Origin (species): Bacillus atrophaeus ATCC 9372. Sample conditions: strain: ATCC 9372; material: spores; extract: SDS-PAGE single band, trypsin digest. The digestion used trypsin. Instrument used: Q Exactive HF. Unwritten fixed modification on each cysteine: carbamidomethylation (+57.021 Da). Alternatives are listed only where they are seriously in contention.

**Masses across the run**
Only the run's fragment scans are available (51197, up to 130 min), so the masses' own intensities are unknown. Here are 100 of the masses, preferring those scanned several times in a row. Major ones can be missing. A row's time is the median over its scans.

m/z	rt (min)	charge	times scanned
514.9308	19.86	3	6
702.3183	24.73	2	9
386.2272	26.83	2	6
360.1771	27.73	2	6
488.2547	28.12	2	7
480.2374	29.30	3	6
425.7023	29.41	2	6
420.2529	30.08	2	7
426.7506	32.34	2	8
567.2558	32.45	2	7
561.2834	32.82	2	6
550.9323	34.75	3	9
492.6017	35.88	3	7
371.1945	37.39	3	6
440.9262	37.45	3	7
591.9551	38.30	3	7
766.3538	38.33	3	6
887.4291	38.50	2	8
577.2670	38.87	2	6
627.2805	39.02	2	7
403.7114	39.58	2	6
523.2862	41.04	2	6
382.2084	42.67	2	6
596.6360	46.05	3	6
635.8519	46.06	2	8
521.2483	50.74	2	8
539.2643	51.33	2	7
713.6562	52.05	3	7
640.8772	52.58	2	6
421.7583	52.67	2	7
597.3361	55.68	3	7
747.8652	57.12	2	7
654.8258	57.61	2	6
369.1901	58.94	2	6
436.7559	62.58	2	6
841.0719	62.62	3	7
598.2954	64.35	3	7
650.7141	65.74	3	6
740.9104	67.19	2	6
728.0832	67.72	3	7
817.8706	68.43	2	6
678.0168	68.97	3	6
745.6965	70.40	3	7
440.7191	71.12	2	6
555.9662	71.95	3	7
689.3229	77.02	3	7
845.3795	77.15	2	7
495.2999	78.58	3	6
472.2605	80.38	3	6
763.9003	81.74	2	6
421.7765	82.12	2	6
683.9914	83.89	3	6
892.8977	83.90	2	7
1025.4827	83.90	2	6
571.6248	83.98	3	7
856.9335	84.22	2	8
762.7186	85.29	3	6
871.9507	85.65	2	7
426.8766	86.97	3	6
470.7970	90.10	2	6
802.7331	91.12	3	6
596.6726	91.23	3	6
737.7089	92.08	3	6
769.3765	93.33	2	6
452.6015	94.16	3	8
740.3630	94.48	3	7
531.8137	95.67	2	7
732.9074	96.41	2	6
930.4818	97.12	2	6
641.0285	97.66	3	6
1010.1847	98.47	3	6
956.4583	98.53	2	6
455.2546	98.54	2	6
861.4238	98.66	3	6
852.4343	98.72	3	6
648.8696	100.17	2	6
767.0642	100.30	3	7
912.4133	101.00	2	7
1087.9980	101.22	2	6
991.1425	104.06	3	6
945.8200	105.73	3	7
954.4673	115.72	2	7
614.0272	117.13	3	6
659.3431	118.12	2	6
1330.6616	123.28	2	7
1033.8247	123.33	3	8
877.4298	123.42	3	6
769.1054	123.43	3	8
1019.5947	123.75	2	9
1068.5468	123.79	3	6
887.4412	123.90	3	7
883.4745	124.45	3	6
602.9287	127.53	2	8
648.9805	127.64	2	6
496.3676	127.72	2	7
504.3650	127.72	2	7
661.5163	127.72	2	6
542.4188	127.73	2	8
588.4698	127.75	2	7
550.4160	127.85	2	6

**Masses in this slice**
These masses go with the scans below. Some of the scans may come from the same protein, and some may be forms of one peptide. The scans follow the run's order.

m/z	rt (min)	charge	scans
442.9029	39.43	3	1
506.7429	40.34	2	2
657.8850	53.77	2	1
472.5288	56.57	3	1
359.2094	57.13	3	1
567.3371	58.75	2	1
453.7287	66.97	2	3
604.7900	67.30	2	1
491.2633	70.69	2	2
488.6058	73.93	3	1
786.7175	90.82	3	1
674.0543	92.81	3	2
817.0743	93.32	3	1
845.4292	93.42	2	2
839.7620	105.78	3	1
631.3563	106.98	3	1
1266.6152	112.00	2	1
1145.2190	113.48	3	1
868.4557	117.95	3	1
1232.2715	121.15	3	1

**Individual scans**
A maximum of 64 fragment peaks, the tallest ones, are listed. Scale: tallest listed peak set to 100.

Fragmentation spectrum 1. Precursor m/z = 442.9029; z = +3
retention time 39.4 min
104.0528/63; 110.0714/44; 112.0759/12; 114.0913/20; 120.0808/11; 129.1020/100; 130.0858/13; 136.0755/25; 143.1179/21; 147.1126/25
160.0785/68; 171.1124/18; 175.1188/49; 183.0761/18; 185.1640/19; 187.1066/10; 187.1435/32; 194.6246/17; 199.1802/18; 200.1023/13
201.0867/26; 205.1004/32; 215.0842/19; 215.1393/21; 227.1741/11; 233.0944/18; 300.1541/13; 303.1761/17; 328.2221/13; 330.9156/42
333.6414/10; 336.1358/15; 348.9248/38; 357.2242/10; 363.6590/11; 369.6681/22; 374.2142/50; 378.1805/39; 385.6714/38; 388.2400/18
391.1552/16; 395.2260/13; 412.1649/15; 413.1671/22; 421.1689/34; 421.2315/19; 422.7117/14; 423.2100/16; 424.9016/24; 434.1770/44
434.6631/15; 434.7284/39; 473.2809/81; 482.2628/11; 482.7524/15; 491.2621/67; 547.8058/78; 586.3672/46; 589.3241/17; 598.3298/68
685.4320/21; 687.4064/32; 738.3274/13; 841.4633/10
Plausible peptides: {"MTIIIHDDGRR": "confident"}
Labelled peaks:
175.1188  y1
388.2400  y3
194.6246  y3 2+
378.1805  y6 2+
434.7284  y7 2+
491.2621  y8 2+
547.8058  y9 2+
598.3298  y10 2+
233.0944  b2
738.3274  y6-NH3
369.6681  y6-NH3 2+
482.2628  y8-H2O 2+
482.7524  y8-NH3 2+
589.3241  y10-H2O 2+
215.0842  b2-H2O
205.1004  a2
328.2221  TII internal
104.0528  Imm-M
110.0714  Imm-H

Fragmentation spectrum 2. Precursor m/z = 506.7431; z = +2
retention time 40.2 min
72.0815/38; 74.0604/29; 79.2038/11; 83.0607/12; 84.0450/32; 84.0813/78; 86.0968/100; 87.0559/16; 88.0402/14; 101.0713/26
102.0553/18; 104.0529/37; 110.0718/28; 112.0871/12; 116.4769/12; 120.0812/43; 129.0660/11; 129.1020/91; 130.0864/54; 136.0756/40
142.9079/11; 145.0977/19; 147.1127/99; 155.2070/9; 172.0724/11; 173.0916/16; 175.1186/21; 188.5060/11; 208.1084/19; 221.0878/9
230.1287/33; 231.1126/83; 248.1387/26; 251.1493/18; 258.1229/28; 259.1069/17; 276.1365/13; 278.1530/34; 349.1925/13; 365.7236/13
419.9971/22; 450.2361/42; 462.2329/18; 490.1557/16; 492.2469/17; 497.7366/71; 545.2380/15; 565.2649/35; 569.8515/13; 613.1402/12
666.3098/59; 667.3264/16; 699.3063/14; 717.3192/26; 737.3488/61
Plausible peptides: {"QFATDTAMK": "confident"}
Labelled peaks:
147.1127  y1
278.1530  y2
349.1925  y3
450.2361  y4
565.2649  y5
666.3098  y6
737.3488  y7
276.1365  b2
129.1020  y1-H2O
130.0864  y1-NH3
258.1229  b2-H2O
259.1069  b2-NH3
545.2380  b5-H2O
717.3192  b7-H2O
101.0713  a1
248.1387  a2
497.7366  prec-H2O 2+
145.0977  AT-CO internal
173.0916  AT internal
74.0604  Imm-T
84.0450  Imm-Q-NH3
84.0813  Imm-K-NH3
88.0402  Imm-D
104.0529  Imm-M
120.0812  Imm-F

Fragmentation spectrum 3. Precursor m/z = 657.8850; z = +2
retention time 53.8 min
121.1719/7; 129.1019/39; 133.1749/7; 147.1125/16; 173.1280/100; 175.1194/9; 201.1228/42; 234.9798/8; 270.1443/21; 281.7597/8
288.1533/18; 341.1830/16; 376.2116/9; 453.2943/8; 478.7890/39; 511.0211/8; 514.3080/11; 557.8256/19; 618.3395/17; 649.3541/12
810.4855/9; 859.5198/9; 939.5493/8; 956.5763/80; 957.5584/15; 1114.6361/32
Plausible peptides: {"SISAPLKLETQK": "confident"}
Labelled peaks:
147.1125  y1
376.2116  y3
618.3395  y5
859.5198  y7
956.5763  y8
478.7890  y8 2+
514.3080  y9 2+
1114.6361  y10
557.8256  y10 2+
201.1228  b2
288.1533  b3
939.5493  b9
129.1019  y1-H2O
270.1443  b3-H2O
341.1830  b4-H2O
173.1280  a2

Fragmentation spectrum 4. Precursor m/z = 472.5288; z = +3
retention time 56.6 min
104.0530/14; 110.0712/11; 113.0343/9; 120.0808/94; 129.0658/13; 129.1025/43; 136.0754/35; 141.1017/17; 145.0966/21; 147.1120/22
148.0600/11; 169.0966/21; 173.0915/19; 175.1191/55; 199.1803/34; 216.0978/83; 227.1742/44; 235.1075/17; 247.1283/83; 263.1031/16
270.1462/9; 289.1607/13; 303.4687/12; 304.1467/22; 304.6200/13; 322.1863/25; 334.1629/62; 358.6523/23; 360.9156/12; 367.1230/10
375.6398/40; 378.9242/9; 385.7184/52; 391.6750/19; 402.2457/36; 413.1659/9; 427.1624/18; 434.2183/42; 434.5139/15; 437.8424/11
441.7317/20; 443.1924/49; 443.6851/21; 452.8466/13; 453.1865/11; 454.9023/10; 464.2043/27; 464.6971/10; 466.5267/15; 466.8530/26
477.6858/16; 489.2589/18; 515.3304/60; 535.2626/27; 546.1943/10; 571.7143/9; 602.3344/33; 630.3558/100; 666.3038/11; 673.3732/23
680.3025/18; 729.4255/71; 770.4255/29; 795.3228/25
Plausible peptides: none found

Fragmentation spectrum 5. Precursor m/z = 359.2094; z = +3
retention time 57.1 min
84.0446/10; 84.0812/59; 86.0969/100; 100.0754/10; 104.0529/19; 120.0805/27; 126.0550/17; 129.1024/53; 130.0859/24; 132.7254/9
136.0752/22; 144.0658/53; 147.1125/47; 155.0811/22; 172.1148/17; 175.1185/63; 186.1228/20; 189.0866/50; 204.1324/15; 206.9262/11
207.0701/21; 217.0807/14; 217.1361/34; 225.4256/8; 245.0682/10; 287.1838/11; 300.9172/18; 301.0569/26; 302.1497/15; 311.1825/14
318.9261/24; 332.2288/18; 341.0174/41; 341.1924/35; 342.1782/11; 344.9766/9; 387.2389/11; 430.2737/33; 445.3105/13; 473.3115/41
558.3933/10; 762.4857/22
Plausible peptides: {"DTPGFIIGKK": "confident"}
Labelled peaks:
147.1125  y1
332.2288  y3
445.3105  y4
558.3933  y5
762.4857  y7
430.2737  y8 2+
287.1838  y8 3+
217.0807  b2
129.1024  y1-H2O
130.0859  y1-NH3
189.0866  a2
302.1497  PGF internal
84.0812  Imm-K-NH3
86.0969  Imm-L/I
120.0805  Imm-F

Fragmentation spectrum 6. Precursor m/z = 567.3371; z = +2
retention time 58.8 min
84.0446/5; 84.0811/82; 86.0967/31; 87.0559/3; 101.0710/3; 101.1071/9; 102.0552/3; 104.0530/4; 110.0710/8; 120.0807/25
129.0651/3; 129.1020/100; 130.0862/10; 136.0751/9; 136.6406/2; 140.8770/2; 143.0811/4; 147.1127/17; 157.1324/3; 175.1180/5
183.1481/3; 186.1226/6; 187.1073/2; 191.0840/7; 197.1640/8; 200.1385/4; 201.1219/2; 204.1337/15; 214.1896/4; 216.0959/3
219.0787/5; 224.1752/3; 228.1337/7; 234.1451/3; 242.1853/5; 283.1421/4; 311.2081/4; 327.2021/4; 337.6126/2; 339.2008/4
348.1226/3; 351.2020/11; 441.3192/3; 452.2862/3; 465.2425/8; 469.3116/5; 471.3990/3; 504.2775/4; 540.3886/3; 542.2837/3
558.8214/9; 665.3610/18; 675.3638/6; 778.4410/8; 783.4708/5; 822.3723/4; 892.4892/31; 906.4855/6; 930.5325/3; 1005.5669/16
Plausible peptides: {"KLNLVTNFGK": "confident"}
Labelled peaks:
147.1127  y1
204.1337  y2
351.2020  y3
465.2425  y4
665.3610  y6
778.4410  y7
892.4892  y8
1005.5669  y9
242.1853  b2
469.3116  b4
783.4708  b7
930.5325  b8
129.1020  y1-H2O
130.0862  y1-NH3
186.1226  y2-H2O
187.1073  y2-NH3
224.1752  b2-H2O
339.2008  b3-NH3
452.2862  b4-NH3
101.1071  a1
214.1896  a2
441.3192  a4
558.8214  prec-NH3 2+
200.1385  LN-CO internal
201.1219  VT internal
216.0959  TN internal
228.1337  LN internal
327.2021  NLV internal
84.0811  Imm-K-NH3
86.0967  Imm-L/I
87.0559  Imm-N
120.0807  Imm-F

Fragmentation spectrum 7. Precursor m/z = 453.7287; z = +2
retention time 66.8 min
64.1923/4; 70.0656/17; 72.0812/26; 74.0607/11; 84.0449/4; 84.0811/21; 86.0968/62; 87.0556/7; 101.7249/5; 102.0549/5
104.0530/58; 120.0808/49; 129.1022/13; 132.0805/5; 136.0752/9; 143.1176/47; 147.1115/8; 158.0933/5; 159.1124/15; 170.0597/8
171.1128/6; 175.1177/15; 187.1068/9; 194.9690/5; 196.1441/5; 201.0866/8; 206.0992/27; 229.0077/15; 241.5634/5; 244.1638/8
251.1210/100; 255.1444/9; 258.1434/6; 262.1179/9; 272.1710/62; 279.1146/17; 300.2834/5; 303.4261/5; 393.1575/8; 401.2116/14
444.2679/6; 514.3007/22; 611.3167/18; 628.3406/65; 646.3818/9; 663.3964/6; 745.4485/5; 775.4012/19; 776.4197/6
Plausible peptides: {"MFNIEPR": "confident"}
Labelled peaks:
175.1177  y1
272.1710  y2
401.2116  y3
514.3007  y4
628.3406  y5
775.4012  y6
279.1146  b2
393.1575  b3
158.0933  y1-NH3
255.1444  y2-NH3
611.3167  y5-NH3
251.1210  a2
262.1179  FN internal
70.0656  Imm-P
84.0449  Imm-E-H2O
86.0968  Imm-L/I
87.0556  Imm-N
102.0549  Imm-E
104.0530  Imm-M
120.0808  Imm-F

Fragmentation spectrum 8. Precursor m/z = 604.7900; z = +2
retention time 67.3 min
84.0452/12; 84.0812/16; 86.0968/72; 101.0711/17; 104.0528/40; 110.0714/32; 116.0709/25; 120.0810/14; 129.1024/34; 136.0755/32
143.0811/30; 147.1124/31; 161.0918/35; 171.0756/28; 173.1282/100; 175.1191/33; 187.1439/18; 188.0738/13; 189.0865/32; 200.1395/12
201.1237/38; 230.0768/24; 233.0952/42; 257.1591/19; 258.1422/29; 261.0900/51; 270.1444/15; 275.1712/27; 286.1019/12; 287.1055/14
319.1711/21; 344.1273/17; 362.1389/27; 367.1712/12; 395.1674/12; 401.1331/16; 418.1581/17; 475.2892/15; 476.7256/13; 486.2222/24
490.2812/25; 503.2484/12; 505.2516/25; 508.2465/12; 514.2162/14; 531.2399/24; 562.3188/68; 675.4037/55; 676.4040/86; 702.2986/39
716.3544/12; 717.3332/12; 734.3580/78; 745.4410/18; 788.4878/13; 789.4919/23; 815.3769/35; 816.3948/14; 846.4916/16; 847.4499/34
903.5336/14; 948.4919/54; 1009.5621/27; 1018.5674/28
Plausible peptides: {"METLQTWSGR": "confident"}
Labelled peaks:
175.1191  y1
319.1711  y3
505.2516  y4
734.3580  y6
847.4499  y7
948.4919  y8
261.0900  b2
362.1389  b3
716.3544  y6-H2O
717.3332  y6-NH3
344.1273  b3-H2O
233.0952  a2
84.0452  Imm-E-H2O
86.0968  Imm-L/I
101.0711  Imm-Q
104.0528  Imm-M

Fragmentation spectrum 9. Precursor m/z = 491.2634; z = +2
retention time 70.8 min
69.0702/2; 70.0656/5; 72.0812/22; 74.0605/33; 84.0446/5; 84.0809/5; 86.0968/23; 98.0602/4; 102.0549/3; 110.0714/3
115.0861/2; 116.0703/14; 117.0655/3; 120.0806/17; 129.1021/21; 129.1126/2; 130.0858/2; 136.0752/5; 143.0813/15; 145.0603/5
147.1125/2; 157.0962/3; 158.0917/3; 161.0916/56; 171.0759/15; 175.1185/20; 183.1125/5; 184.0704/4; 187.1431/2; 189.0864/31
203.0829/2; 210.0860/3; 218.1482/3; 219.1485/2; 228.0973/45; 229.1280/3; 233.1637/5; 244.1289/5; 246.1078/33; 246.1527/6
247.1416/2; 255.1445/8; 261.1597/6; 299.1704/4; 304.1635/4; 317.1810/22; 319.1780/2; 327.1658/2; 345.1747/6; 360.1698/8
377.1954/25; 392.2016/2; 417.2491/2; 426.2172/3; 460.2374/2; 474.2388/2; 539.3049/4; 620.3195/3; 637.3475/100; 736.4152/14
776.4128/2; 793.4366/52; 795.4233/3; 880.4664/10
Plausible peptides: {"TSGVFIMAR": "confident"}
Labelled peaks:
175.1185  y1
246.1527  y2
377.1954  y3
637.3475  y5
319.1780  y5 2+
736.4152  y6
793.4366  y7
880.4664  y8
189.0864  b2
246.1078  b3
345.1747  b4
158.0917  y1-NH3
229.1280  y2-NH3
360.1698  y3-NH3
620.3195  y5-NH3
776.4128  y7-NH3
171.0759  b2-H2O
228.0973  b3-H2O
327.1658  b4-H2O
74.0605  a1
161.0916  a2
317.1810  a4
117.0655  SG-CO internal
129.1021  GV-CO internal
145.0603  SG internal
157.0962  GV internal
203.0829  MA internal
219.1485  VF-CO internal
233.1637  FI-CO internal
244.1289  SGV internal
247.1416  VF internal
261.1597  FI internal
304.1635  GVF internal
392.2016  FIM internal
417.2491  GVFI internal
72.0812  Imm-V
86.0968  Imm-L/I
120.0806  Imm-F
129.1126  Imm-R

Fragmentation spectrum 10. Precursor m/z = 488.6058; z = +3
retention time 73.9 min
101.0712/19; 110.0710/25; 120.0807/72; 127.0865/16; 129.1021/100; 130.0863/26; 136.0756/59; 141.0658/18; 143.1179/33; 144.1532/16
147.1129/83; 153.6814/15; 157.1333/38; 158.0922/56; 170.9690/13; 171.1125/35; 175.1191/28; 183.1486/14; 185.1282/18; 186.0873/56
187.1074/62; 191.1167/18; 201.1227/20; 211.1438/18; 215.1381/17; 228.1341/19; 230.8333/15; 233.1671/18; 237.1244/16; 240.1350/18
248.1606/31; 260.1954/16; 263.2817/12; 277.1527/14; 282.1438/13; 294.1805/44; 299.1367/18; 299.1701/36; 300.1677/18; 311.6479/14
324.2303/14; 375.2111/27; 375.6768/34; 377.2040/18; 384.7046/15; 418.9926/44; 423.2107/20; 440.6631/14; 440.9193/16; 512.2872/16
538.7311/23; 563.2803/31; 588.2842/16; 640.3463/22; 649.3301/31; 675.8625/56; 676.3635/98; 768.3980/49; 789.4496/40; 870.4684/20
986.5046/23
Plausible peptides: {"LAERPSNIAFAFK": "confident"}
Labelled peaks:
147.1129  y1
294.1805  y2
512.2872  y4
640.3463  y11 2+
675.8625  y12 2+
185.1282  b2
768.3980  b7
384.7046  b7 2+
129.1021  y1-H2O
130.0863  y1-NH3
277.1527  y2-NH3
157.1333  a2
299.1367  PSN internal
299.1701  NIA internal
120.0807  Imm-F

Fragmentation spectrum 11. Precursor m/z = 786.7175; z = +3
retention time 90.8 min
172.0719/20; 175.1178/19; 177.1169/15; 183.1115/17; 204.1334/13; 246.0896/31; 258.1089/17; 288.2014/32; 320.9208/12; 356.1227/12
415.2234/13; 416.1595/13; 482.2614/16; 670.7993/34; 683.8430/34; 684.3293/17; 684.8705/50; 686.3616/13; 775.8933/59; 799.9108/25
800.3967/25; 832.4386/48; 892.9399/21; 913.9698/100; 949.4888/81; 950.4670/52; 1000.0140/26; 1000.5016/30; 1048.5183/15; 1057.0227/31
Plausible peptides: {"MNNTAYIALGSNIGDRESYLR": "probable"}
Labelled peaks:
175.1178  y1
288.2014  y2
683.8430  y12 2+
775.8933  y14 2+
832.4386  y15 2+
913.9698  y16 2+
949.4888  y17 2+
1000.0140  y18 2+
1057.0227  y19 2+
246.0896  b2
1048.5183  y19-NH3 2+

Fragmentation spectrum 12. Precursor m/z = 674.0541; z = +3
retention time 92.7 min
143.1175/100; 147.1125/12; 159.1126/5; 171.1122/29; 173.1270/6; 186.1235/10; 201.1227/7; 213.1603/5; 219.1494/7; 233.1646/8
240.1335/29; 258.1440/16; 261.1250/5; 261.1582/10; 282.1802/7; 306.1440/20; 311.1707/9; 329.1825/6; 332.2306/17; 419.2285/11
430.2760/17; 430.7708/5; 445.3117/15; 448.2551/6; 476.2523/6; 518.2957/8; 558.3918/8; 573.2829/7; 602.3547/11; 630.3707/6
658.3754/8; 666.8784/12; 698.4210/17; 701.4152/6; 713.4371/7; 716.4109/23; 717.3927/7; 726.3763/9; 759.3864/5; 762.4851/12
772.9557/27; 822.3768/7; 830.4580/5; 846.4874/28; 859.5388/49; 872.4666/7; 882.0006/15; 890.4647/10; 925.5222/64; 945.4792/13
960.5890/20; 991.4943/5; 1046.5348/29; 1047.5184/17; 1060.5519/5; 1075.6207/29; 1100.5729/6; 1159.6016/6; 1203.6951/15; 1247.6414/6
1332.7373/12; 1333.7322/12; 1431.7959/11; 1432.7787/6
Compared with scan 5, this peptide measures about 944.53 Da heavier. The peaks in common include scan 5's y1, y3, y4, y5, y7 and y8 2+.
Plausible peptides: {"GISAFIVEKDTPGFIIGKK": "confident"}
Labelled peaks:
147.1125  y1
332.2306  y3
445.3117  y4
558.3918  y5
762.4851  y7
859.5388  y8
430.2760  y8 2+
960.5890  y9
1075.6207  y10
1203.6951  y11
602.3547  y11 2+
1332.7373  y12
666.8784  y12 2+
1431.7959  y13
716.4109  y13 2+
772.9557  y14 2+
846.4874  y15 2+
882.0006  y16 2+
925.5222  y17 2+
171.1122  b2
258.1440  b3
329.1825  b4
476.2523  b5
1060.5519  b10
658.3754  y12-NH3 2+
240.1335  b3-H2O
311.1707  b4-H2O
143.1175  a2
448.2551  a5
173.1270  IS-CO internal
186.1235  GK internal
201.1227  IS internal
213.1603  IV internal
233.1646  FI-CO internal
261.1582  FI internal
306.1440  SAF internal
419.2285  ISAF internal
1333.7322  y12 isotope

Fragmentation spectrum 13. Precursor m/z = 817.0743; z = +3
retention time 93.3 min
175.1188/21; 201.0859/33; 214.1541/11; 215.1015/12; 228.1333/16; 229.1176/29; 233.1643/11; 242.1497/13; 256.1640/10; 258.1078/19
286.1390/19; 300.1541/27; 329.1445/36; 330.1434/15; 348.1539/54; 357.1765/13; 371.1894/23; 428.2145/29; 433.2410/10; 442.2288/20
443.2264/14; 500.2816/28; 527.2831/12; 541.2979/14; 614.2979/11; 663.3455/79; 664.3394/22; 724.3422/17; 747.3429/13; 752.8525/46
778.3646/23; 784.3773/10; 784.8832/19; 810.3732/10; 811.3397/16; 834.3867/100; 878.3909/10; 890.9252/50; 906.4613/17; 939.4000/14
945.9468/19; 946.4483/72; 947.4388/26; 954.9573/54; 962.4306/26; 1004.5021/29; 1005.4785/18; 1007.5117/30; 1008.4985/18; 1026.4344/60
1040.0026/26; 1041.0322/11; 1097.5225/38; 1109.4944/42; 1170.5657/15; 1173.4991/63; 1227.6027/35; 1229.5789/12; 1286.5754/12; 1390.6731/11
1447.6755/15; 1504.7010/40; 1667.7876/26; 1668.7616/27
Plausible peptides: {"AAIDAVQIYGGYGYTKDYPVER": "confident"}
Labelled peaks:
175.1188  y1
500.2816  y4
663.3455  y5
778.3646  y6
906.4613  y7
1007.5117  y8
1170.5657  y9
1227.6027  y10
614.2979  y10 2+
1390.6731  y11
1447.6755  y12
724.3422  y12 2+
1504.7010  y13
752.8525  y13 2+
1667.7876  y14
834.3867  y14 2+
890.9252  y15 2+
954.9573  y16 2+
1004.5021  y17 2+
1040.0026  y18 2+
1097.5225  y19 2+
256.1640  b3
371.1894  b4
442.2288  b5
541.2979  b6
945.9468  y16-H2O 2+
946.4483  y16-NH3 2+
214.1541  QI-CO internal
228.1333  VQ internal
229.1176  ID internal
242.1497  QI internal
286.1390  DAV internal
300.1541  AID internal

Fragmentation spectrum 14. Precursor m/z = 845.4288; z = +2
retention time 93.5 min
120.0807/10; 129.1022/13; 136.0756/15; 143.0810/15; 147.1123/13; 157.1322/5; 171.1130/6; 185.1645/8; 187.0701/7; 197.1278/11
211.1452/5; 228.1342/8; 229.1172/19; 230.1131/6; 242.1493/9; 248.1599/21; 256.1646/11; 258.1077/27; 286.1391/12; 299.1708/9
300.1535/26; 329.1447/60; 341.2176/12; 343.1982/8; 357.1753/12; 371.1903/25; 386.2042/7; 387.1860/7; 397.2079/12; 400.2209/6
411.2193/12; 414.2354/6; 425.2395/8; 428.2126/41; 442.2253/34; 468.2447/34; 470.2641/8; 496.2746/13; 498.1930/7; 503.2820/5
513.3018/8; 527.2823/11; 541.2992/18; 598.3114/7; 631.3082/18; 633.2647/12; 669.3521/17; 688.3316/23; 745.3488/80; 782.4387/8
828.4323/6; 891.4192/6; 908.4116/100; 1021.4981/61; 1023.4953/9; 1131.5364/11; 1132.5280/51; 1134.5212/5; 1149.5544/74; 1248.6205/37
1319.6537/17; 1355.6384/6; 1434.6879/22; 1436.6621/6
Relative to scan 13, the neutral mass is about 759.36 Da lighter. The peaks in common include scan 13's b3, b4, b5 and b6. Moved by the same mass: scan 13's y8 to 248.1599 (y2 here), y10 to 468.2447 (y4 here), y11 to 631.3082 (y5 here), y12 to 688.3316 (y6 here), y13 to 745.3488 (y7 here).
Plausible peptides: {"AAIDAVQIYGGYGYTK": "confident"}
Labelled peaks:
147.1123  y1
248.1599  y2
411.2193  y3
468.2447  y4
631.3082  y5
688.3316  y6
745.3488  y7
908.4116  y8
1021.4981  y9
1149.5544  y10
1248.6205  y11
1319.6537  y12
1434.6879  y13
143.0810  b2
256.1646  b3
371.1903  b4
442.2253  b5
541.2992  b6
669.3521  b7
782.4387  b8
129.1022  y1-H2O
1131.5364  y10-H2O
1132.5280  y10-NH3
343.1982  a4
414.2354  a5
513.3018  a6
171.1130  AV internal
187.0701  DA internal
228.1342  VQ internal
229.1172  ID internal
242.1493  QI internal
286.1391  DAV internal
299.1708  AVQ internal
300.1535  AID internal
341.2176  VQI internal
136.0756  Imm-Y

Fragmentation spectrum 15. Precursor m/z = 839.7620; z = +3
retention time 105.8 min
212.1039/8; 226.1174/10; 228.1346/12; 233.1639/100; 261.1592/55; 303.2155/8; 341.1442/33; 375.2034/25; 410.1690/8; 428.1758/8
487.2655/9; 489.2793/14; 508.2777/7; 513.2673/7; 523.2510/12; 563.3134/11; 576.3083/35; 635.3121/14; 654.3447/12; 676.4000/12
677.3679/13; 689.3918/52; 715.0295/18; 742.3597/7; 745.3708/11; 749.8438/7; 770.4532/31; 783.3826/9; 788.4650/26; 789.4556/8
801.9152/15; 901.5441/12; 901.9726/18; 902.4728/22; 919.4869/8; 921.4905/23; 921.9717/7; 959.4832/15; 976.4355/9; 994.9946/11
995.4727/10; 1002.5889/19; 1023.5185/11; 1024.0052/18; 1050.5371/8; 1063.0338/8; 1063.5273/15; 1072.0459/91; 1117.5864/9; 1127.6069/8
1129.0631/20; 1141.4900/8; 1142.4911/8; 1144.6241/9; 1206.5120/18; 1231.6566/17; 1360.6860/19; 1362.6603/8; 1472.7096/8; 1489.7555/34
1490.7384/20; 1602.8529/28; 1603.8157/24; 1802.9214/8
Plausible peptides: {"FLNPGADSIIEENDTLVLSGERK": "probable"}
Labelled peaks:
303.2155  y2
489.2793  y4
576.3083  y5
689.3918  y6
788.4650  y7
901.5441  y8
1002.5889  y9
1231.6566  y11
1360.6860  y12
1489.7555  y13
745.3708  y13 2+
1602.8529  y14
801.9152  y14 2+
1802.9214  y16
901.9726  y16 2+
959.4832  y17 2+
994.9946  y18 2+
1023.5185  y19 2+
1072.0459  y20 2+
715.0295  y20 3+
1129.0631  y21 2+
261.1592  b2
375.2034  b3
770.4532  y7-H2O
1472.7096  y13-NH3
1063.0338  y20-H2O 2+
1063.5273  y20-NH3 2+
233.1639  a2
212.1039  NP internal
226.1174  PGA internal
228.1346  LN internal
341.1442  PGAD internal
428.1758  PGADS internal
902.4728  y16 2+ isotope
Probable second peptide in the scan: LSAYKIPEIEFVDELPKNNLGK, 3+, precursor 839.80. Ions: b5 563.3134, b6 676.4000, y10 1127.6069, b10 1144.6241

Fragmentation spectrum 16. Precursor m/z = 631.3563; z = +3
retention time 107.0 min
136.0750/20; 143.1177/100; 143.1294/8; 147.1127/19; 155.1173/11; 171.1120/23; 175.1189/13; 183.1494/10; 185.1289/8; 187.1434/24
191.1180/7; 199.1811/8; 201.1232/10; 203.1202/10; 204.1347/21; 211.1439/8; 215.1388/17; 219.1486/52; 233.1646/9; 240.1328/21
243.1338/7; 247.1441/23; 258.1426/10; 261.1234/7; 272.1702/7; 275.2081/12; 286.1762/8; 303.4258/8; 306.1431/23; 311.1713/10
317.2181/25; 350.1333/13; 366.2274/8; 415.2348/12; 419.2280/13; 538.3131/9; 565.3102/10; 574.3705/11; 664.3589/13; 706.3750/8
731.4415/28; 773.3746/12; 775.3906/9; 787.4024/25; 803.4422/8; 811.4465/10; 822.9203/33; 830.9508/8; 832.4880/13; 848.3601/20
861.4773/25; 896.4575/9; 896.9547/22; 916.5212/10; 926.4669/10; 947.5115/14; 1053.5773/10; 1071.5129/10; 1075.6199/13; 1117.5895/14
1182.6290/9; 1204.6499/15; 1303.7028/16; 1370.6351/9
Relative to scan 12, this peptide measures about 128.09 Da lighter. The peaks in common include that scan's b2, b3 and y1. Moved by the same mass, divided by the ion's charge: that scan's y3 to 204.1347 (y2 here), y4 to 317.2181 (y3 here), y8 to 731.4415 (y7 here), y8 2+ to 366.2274 (y7 2+ here), y9 to 832.4880 (y8 here).
Plausible peptides: {"GISAFIVEKDTPGFIIGK": "confident"}
Labelled peaks:
147.1127  y1
204.1347  y2
317.2181  y3
731.4415  y7
366.2274  y7 2+
832.4880  y8
947.5115  y9
1075.6199  y10
538.3131  y10 2+
1204.6499  y11
1303.7028  y12
861.4773  y16 2+
171.1120  b2
258.1426  b3
240.1328  b3-H2O
311.1713  b4-H2O
143.1177  a2
306.1431  SAF internal
415.2348  PGFI internal
419.2280  ISAF internal
Probable second peptide in the scan: VFAYDIEHLNDWLKK, 3+, precursor 631.00. Ions: b2 247.1441, y2 275.2081, y4 574.3705, y6 803.4422, y7 916.5212, y8 1053.5773, y9 1182.6290

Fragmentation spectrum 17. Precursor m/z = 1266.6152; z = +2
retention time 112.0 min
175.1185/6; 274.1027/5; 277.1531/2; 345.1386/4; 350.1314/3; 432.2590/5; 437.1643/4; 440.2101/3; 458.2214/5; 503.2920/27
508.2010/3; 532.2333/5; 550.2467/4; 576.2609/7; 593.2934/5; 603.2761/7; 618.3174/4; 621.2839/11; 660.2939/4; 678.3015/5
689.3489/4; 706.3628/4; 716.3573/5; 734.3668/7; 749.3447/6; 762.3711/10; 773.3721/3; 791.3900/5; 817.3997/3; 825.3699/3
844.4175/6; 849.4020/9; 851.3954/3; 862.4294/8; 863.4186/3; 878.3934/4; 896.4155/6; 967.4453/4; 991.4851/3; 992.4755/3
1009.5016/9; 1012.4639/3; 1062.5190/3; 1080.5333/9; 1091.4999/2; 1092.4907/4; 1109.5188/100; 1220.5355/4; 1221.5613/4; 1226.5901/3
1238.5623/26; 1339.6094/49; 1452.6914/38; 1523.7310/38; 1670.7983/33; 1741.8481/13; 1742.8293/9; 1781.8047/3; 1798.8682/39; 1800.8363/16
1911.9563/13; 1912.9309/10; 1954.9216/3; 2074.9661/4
Plausible peptides: {"LASGEYLGAFALTEPYSGSDAGSIR": "confident"}
Labelled peaks:
175.1185  y1
432.2590  y4
503.2920  y5
618.3174  y6
762.3711  y8
849.4020  y9
1012.4639  y10
1109.5188  y11
1238.5623  y12
1339.6094  y13
1452.6914  y14
1523.7310  y15
1670.7983  y16
1741.8481  y17
1798.8682  y18
1911.9563  y19
458.2214  b5
621.2839  b6
734.3668  b7
791.3900  b8
862.4294  b9
1009.5016  b10
1080.5333  b11
1091.4999  y11-H2O
1092.4907  y11-NH3
440.2101  b5-H2O
603.2761  b6-H2O
716.3573  b7-H2O
773.3721  b8-H2O
844.4175  b9-H2O
991.4851  b10-H2O
1062.5190  b11-H2O
593.2934  a6
274.1027  SGE internal
277.1531  YL internal
345.1386  ASGE internal
350.1314  GEY internal
437.1643  SGEY internal

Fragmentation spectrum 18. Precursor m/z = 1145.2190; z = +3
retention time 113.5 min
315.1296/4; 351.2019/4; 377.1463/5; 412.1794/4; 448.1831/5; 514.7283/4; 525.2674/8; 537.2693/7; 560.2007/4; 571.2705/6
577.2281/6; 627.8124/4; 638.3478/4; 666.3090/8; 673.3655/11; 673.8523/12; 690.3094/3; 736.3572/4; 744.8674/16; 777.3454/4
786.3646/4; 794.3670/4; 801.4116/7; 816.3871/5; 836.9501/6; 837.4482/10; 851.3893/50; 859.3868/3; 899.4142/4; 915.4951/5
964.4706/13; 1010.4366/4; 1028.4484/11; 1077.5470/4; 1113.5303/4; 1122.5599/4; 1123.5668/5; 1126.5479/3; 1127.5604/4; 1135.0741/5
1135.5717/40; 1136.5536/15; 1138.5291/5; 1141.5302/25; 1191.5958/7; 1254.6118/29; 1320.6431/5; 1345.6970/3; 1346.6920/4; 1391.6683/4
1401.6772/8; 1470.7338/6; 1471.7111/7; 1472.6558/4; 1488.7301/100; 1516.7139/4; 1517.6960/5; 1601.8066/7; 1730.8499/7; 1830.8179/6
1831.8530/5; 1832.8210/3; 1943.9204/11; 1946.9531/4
Plausible peptides: {"MGLHGSNTTELIFDNAEIPAENLLGQEGEGFK at M+2": "confident"}
Labelled peaks:
351.2019  y3
537.2693  y5
666.3090  y6
794.3670  y7
851.3893  y8
964.4706  y9
1077.5470  y10
1191.5958  y11
1320.6431  y12
1391.6683  y13
1488.7301  y14
744.8674  y14 2+
1601.8066  y15
801.4116  y15 2+
1730.8499  y16
899.4142  b9
1028.4484  b10
514.7283  b10 2+
1141.5302  b11
571.2705  b11 2+
1254.6118  b12
627.8124  b12 2+
1401.6772  b13
1516.7139  b14
1830.8179  b17
1943.9204  b18
777.3454  y7-NH3
1470.7338  y14-H2O
1471.7111  y14-NH3
736.3572  y14-NH3 2+
1010.4366  b10-H2O
1113.5303  a11
1138.5291  prec-H2O 3+
315.1296  NAE internal
377.1463  FDN internal
412.1794  PAEN internal
448.1831  FDNA internal
525.2674  PAENL internal
638.3478  PAENLL internal

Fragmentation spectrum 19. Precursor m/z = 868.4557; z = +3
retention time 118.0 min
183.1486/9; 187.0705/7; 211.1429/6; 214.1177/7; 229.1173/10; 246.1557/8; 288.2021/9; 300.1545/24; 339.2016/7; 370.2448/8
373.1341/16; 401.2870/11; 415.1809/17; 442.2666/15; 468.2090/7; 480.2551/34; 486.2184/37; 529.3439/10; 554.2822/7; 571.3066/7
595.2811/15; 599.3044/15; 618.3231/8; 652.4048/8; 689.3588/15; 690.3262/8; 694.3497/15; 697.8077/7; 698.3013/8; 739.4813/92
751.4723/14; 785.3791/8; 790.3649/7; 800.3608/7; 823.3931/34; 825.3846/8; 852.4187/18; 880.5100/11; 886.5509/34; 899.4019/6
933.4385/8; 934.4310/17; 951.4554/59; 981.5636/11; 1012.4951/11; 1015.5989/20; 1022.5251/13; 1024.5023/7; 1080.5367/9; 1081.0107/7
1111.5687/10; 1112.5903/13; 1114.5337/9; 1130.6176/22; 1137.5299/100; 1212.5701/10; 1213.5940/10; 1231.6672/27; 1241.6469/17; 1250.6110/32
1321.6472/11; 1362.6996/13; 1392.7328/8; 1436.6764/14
Plausible peptides: {"KEIAPIVETMEMTDEFPLQLIR": "confident"}
Labelled peaks:
288.2021  y2
401.2870  y3
529.3439  y4
739.4813  y6
370.2448  y6 2+
886.5509  y7
1015.5989  y8
1130.6176  y9
1231.6672  y10
1362.6996  y11
442.2666  b4
652.4048  b6
751.4723  b7
880.5100  b8
981.5636  b9
1112.5903  b10
1241.6469  b11
1024.5023  y17-NH3 2+
339.2016  PLQ internal
Probable second peptide in the scan: ADIDALWQEVDGTFR, 2+, precursor 868.42. Ions: b2 187.0705, b3 300.1545, b4 415.1809, y4 480.2551, b5 486.2184, y5 595.2811, b6 599.3044, y6 694.3497, b7 785.3791, y7 823.3931, y8 951.4554, y9 1137.5299, y10 1250.6110, y11 1321.6472, y12 1436.6764

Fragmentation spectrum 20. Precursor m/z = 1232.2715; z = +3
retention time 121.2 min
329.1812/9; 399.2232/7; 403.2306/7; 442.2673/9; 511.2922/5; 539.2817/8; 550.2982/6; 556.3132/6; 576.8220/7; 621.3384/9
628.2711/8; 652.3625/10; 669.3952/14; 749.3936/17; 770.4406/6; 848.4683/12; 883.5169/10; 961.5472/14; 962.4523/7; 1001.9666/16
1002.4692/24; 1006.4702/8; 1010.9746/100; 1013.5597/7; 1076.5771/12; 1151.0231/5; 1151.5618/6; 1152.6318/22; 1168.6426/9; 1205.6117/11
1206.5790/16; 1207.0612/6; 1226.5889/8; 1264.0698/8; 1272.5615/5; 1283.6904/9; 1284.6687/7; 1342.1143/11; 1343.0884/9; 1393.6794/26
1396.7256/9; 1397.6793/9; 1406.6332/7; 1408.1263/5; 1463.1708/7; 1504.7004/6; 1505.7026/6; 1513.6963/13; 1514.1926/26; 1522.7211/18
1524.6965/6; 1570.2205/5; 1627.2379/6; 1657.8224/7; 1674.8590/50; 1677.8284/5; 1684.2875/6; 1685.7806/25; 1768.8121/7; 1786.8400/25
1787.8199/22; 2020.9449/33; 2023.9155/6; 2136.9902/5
Plausible peptides: {"AKELNLTLEGVDIYDPHTYEGMEDLVQAFVER": "confident"}
Labelled peaks:
403.2306  y3
550.2982  y4
621.3384  y5
749.3936  y6
848.4683  y7
961.5472  y8
1076.5771  y9
1205.6117  y10
1393.6794  y12
1522.7211  y13
1685.7806  y14
1786.8400  y15
962.4523  y16 2+
2020.9449  y17
1010.9746  y17 2+
1206.5790  y20 2+
1264.0698  y21 2+
1342.1143  y23 2+
1406.6332  y24 2+
1463.1708  y25 2+
1513.6963  y26 2+
1570.2205  y27 2+
329.1812  b3
442.2673  b4
556.3132  b5
669.3952  b6
770.4406  b7
883.5169  b8
1168.6426  b11
1283.6904  b12
1674.8590  b15
1151.5618  b20 2+
1504.7004  y13-H2O
1505.7026  y13-NH3
1768.8121  y15-H2O
1001.9666  y17-H2O 2+
1002.4692  y17-NH3 2+
539.2817  b5-NH3
652.3625  b6-NH3
1657.8224  b15-NH3
1226.5889  prec-NH3 3+
399.2232  LEGV internal
628.2711  PHTYE internal
1514.1926  y26 2+ isotope

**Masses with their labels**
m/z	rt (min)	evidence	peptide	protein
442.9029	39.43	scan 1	MTIIIHDDGRR	K+/H+ antiporter for K+ efflux (A0ABM5LUD9)
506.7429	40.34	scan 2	QFATDTAMK	Short chain acyl-CoA dehydrogenase (A0ABN3ZBW4)
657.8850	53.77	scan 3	SISAPLKLETQK	Ribose ABC transporter ribose-binding lipoprotein (A0ABM5M1U8)
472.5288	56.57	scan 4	unassigned	-
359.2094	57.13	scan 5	DTPGFIIGKK	Short chain acyl-CoA dehydrogenase (A0ABN3ZBW4)
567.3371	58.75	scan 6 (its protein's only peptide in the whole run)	KLNLVTNFGK	CDP-diacylglycerol--glycerol-3-phosphate 3-phosphatidyltransferase (A0ABM5LWU7) (rests on one peptide)
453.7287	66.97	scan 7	MFNIEPR	eutD
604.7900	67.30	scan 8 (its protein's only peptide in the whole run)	METLQTWSGR	Integral inner membrane protein (A0ABM5M0C0) (rests on one peptide)
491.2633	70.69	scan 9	TSGVFIMAR	eutD
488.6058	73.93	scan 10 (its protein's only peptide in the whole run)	LAERPSNIAFAFK	proline dehydrogenase (A0ABM5M447) (rests on one peptide)
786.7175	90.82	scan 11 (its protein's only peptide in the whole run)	MNNTAYIALGSNIGDRESYLR	2-amino-4-hydroxy-6-hydroxymethyldihydropteridine diphosphokinase (A0ABM5M3D4) (rests on one peptide)
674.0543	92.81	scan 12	GISAFIVEKDTPGFIIGKK	Short chain acyl-CoA dehydrogenase (A0ABN3ZBW4)
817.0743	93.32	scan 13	AAIDAVQIYGGYGYTKDYPVER	Short chain acyl-CoA dehydrogenase (A0ABN3ZBW4)
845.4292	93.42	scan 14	AAIDAVQIYGGYGYTK	Short chain acyl-CoA dehydrogenase (A0ABN3ZBW4)
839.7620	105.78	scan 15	FLNPGADSIIEENDTLVLSGERK	K+/H+ antiporter for K+ efflux (A0ABM5LUD9)
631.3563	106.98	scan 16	GISAFIVEKDTPGFIIGK	Short chain acyl-CoA dehydrogenase (A0ABN3ZBW4)
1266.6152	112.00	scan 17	LASGEYLGAFALTEPYSGSDAGSIR	Short chain acyl-CoA dehydrogenase (A0ABN3ZBW4)
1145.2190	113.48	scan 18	MGLHGSNTTELIFDNAEIPAENLLGQEGEGFK at M+2	Short chain acyl-CoA dehydrogenase (A0ABN3ZBW4)
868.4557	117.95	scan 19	KEIAPIVETMEMTDEFPLQLIR	Short chain acyl-CoA dehydrogenase (A0ABN3ZBW4)
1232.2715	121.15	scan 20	AKELNLTLEGVDIYDPHTYEGMEDLVQAFVER	eutD

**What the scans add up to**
- Scans 1 and 15: 2 peptides of K+/H+ antiporter for K+ efflux (BATR1942_02550, A0ABM5LUD9). These scans cover residues 25-35 and 128-150 of its 165 residues.
- Scans 2, 5, 12, 13, 14, 16, 17, 18 and 19: 9 peptides of Short chain acyl-CoA dehydrogenase (BATR1942_10380, A0ABN3ZBW4). These scans cover residues 20-41, 112-136, 178-196, 200-231 and 319-349 of its 377 residues.
- Scans 7, 9 and 20: 3 peptides of Phosphate acetyltransferase (eutD, A0ABM5M2B2). These scans cover residues 57-88, 149-157 and 191-197 of its 323 residues.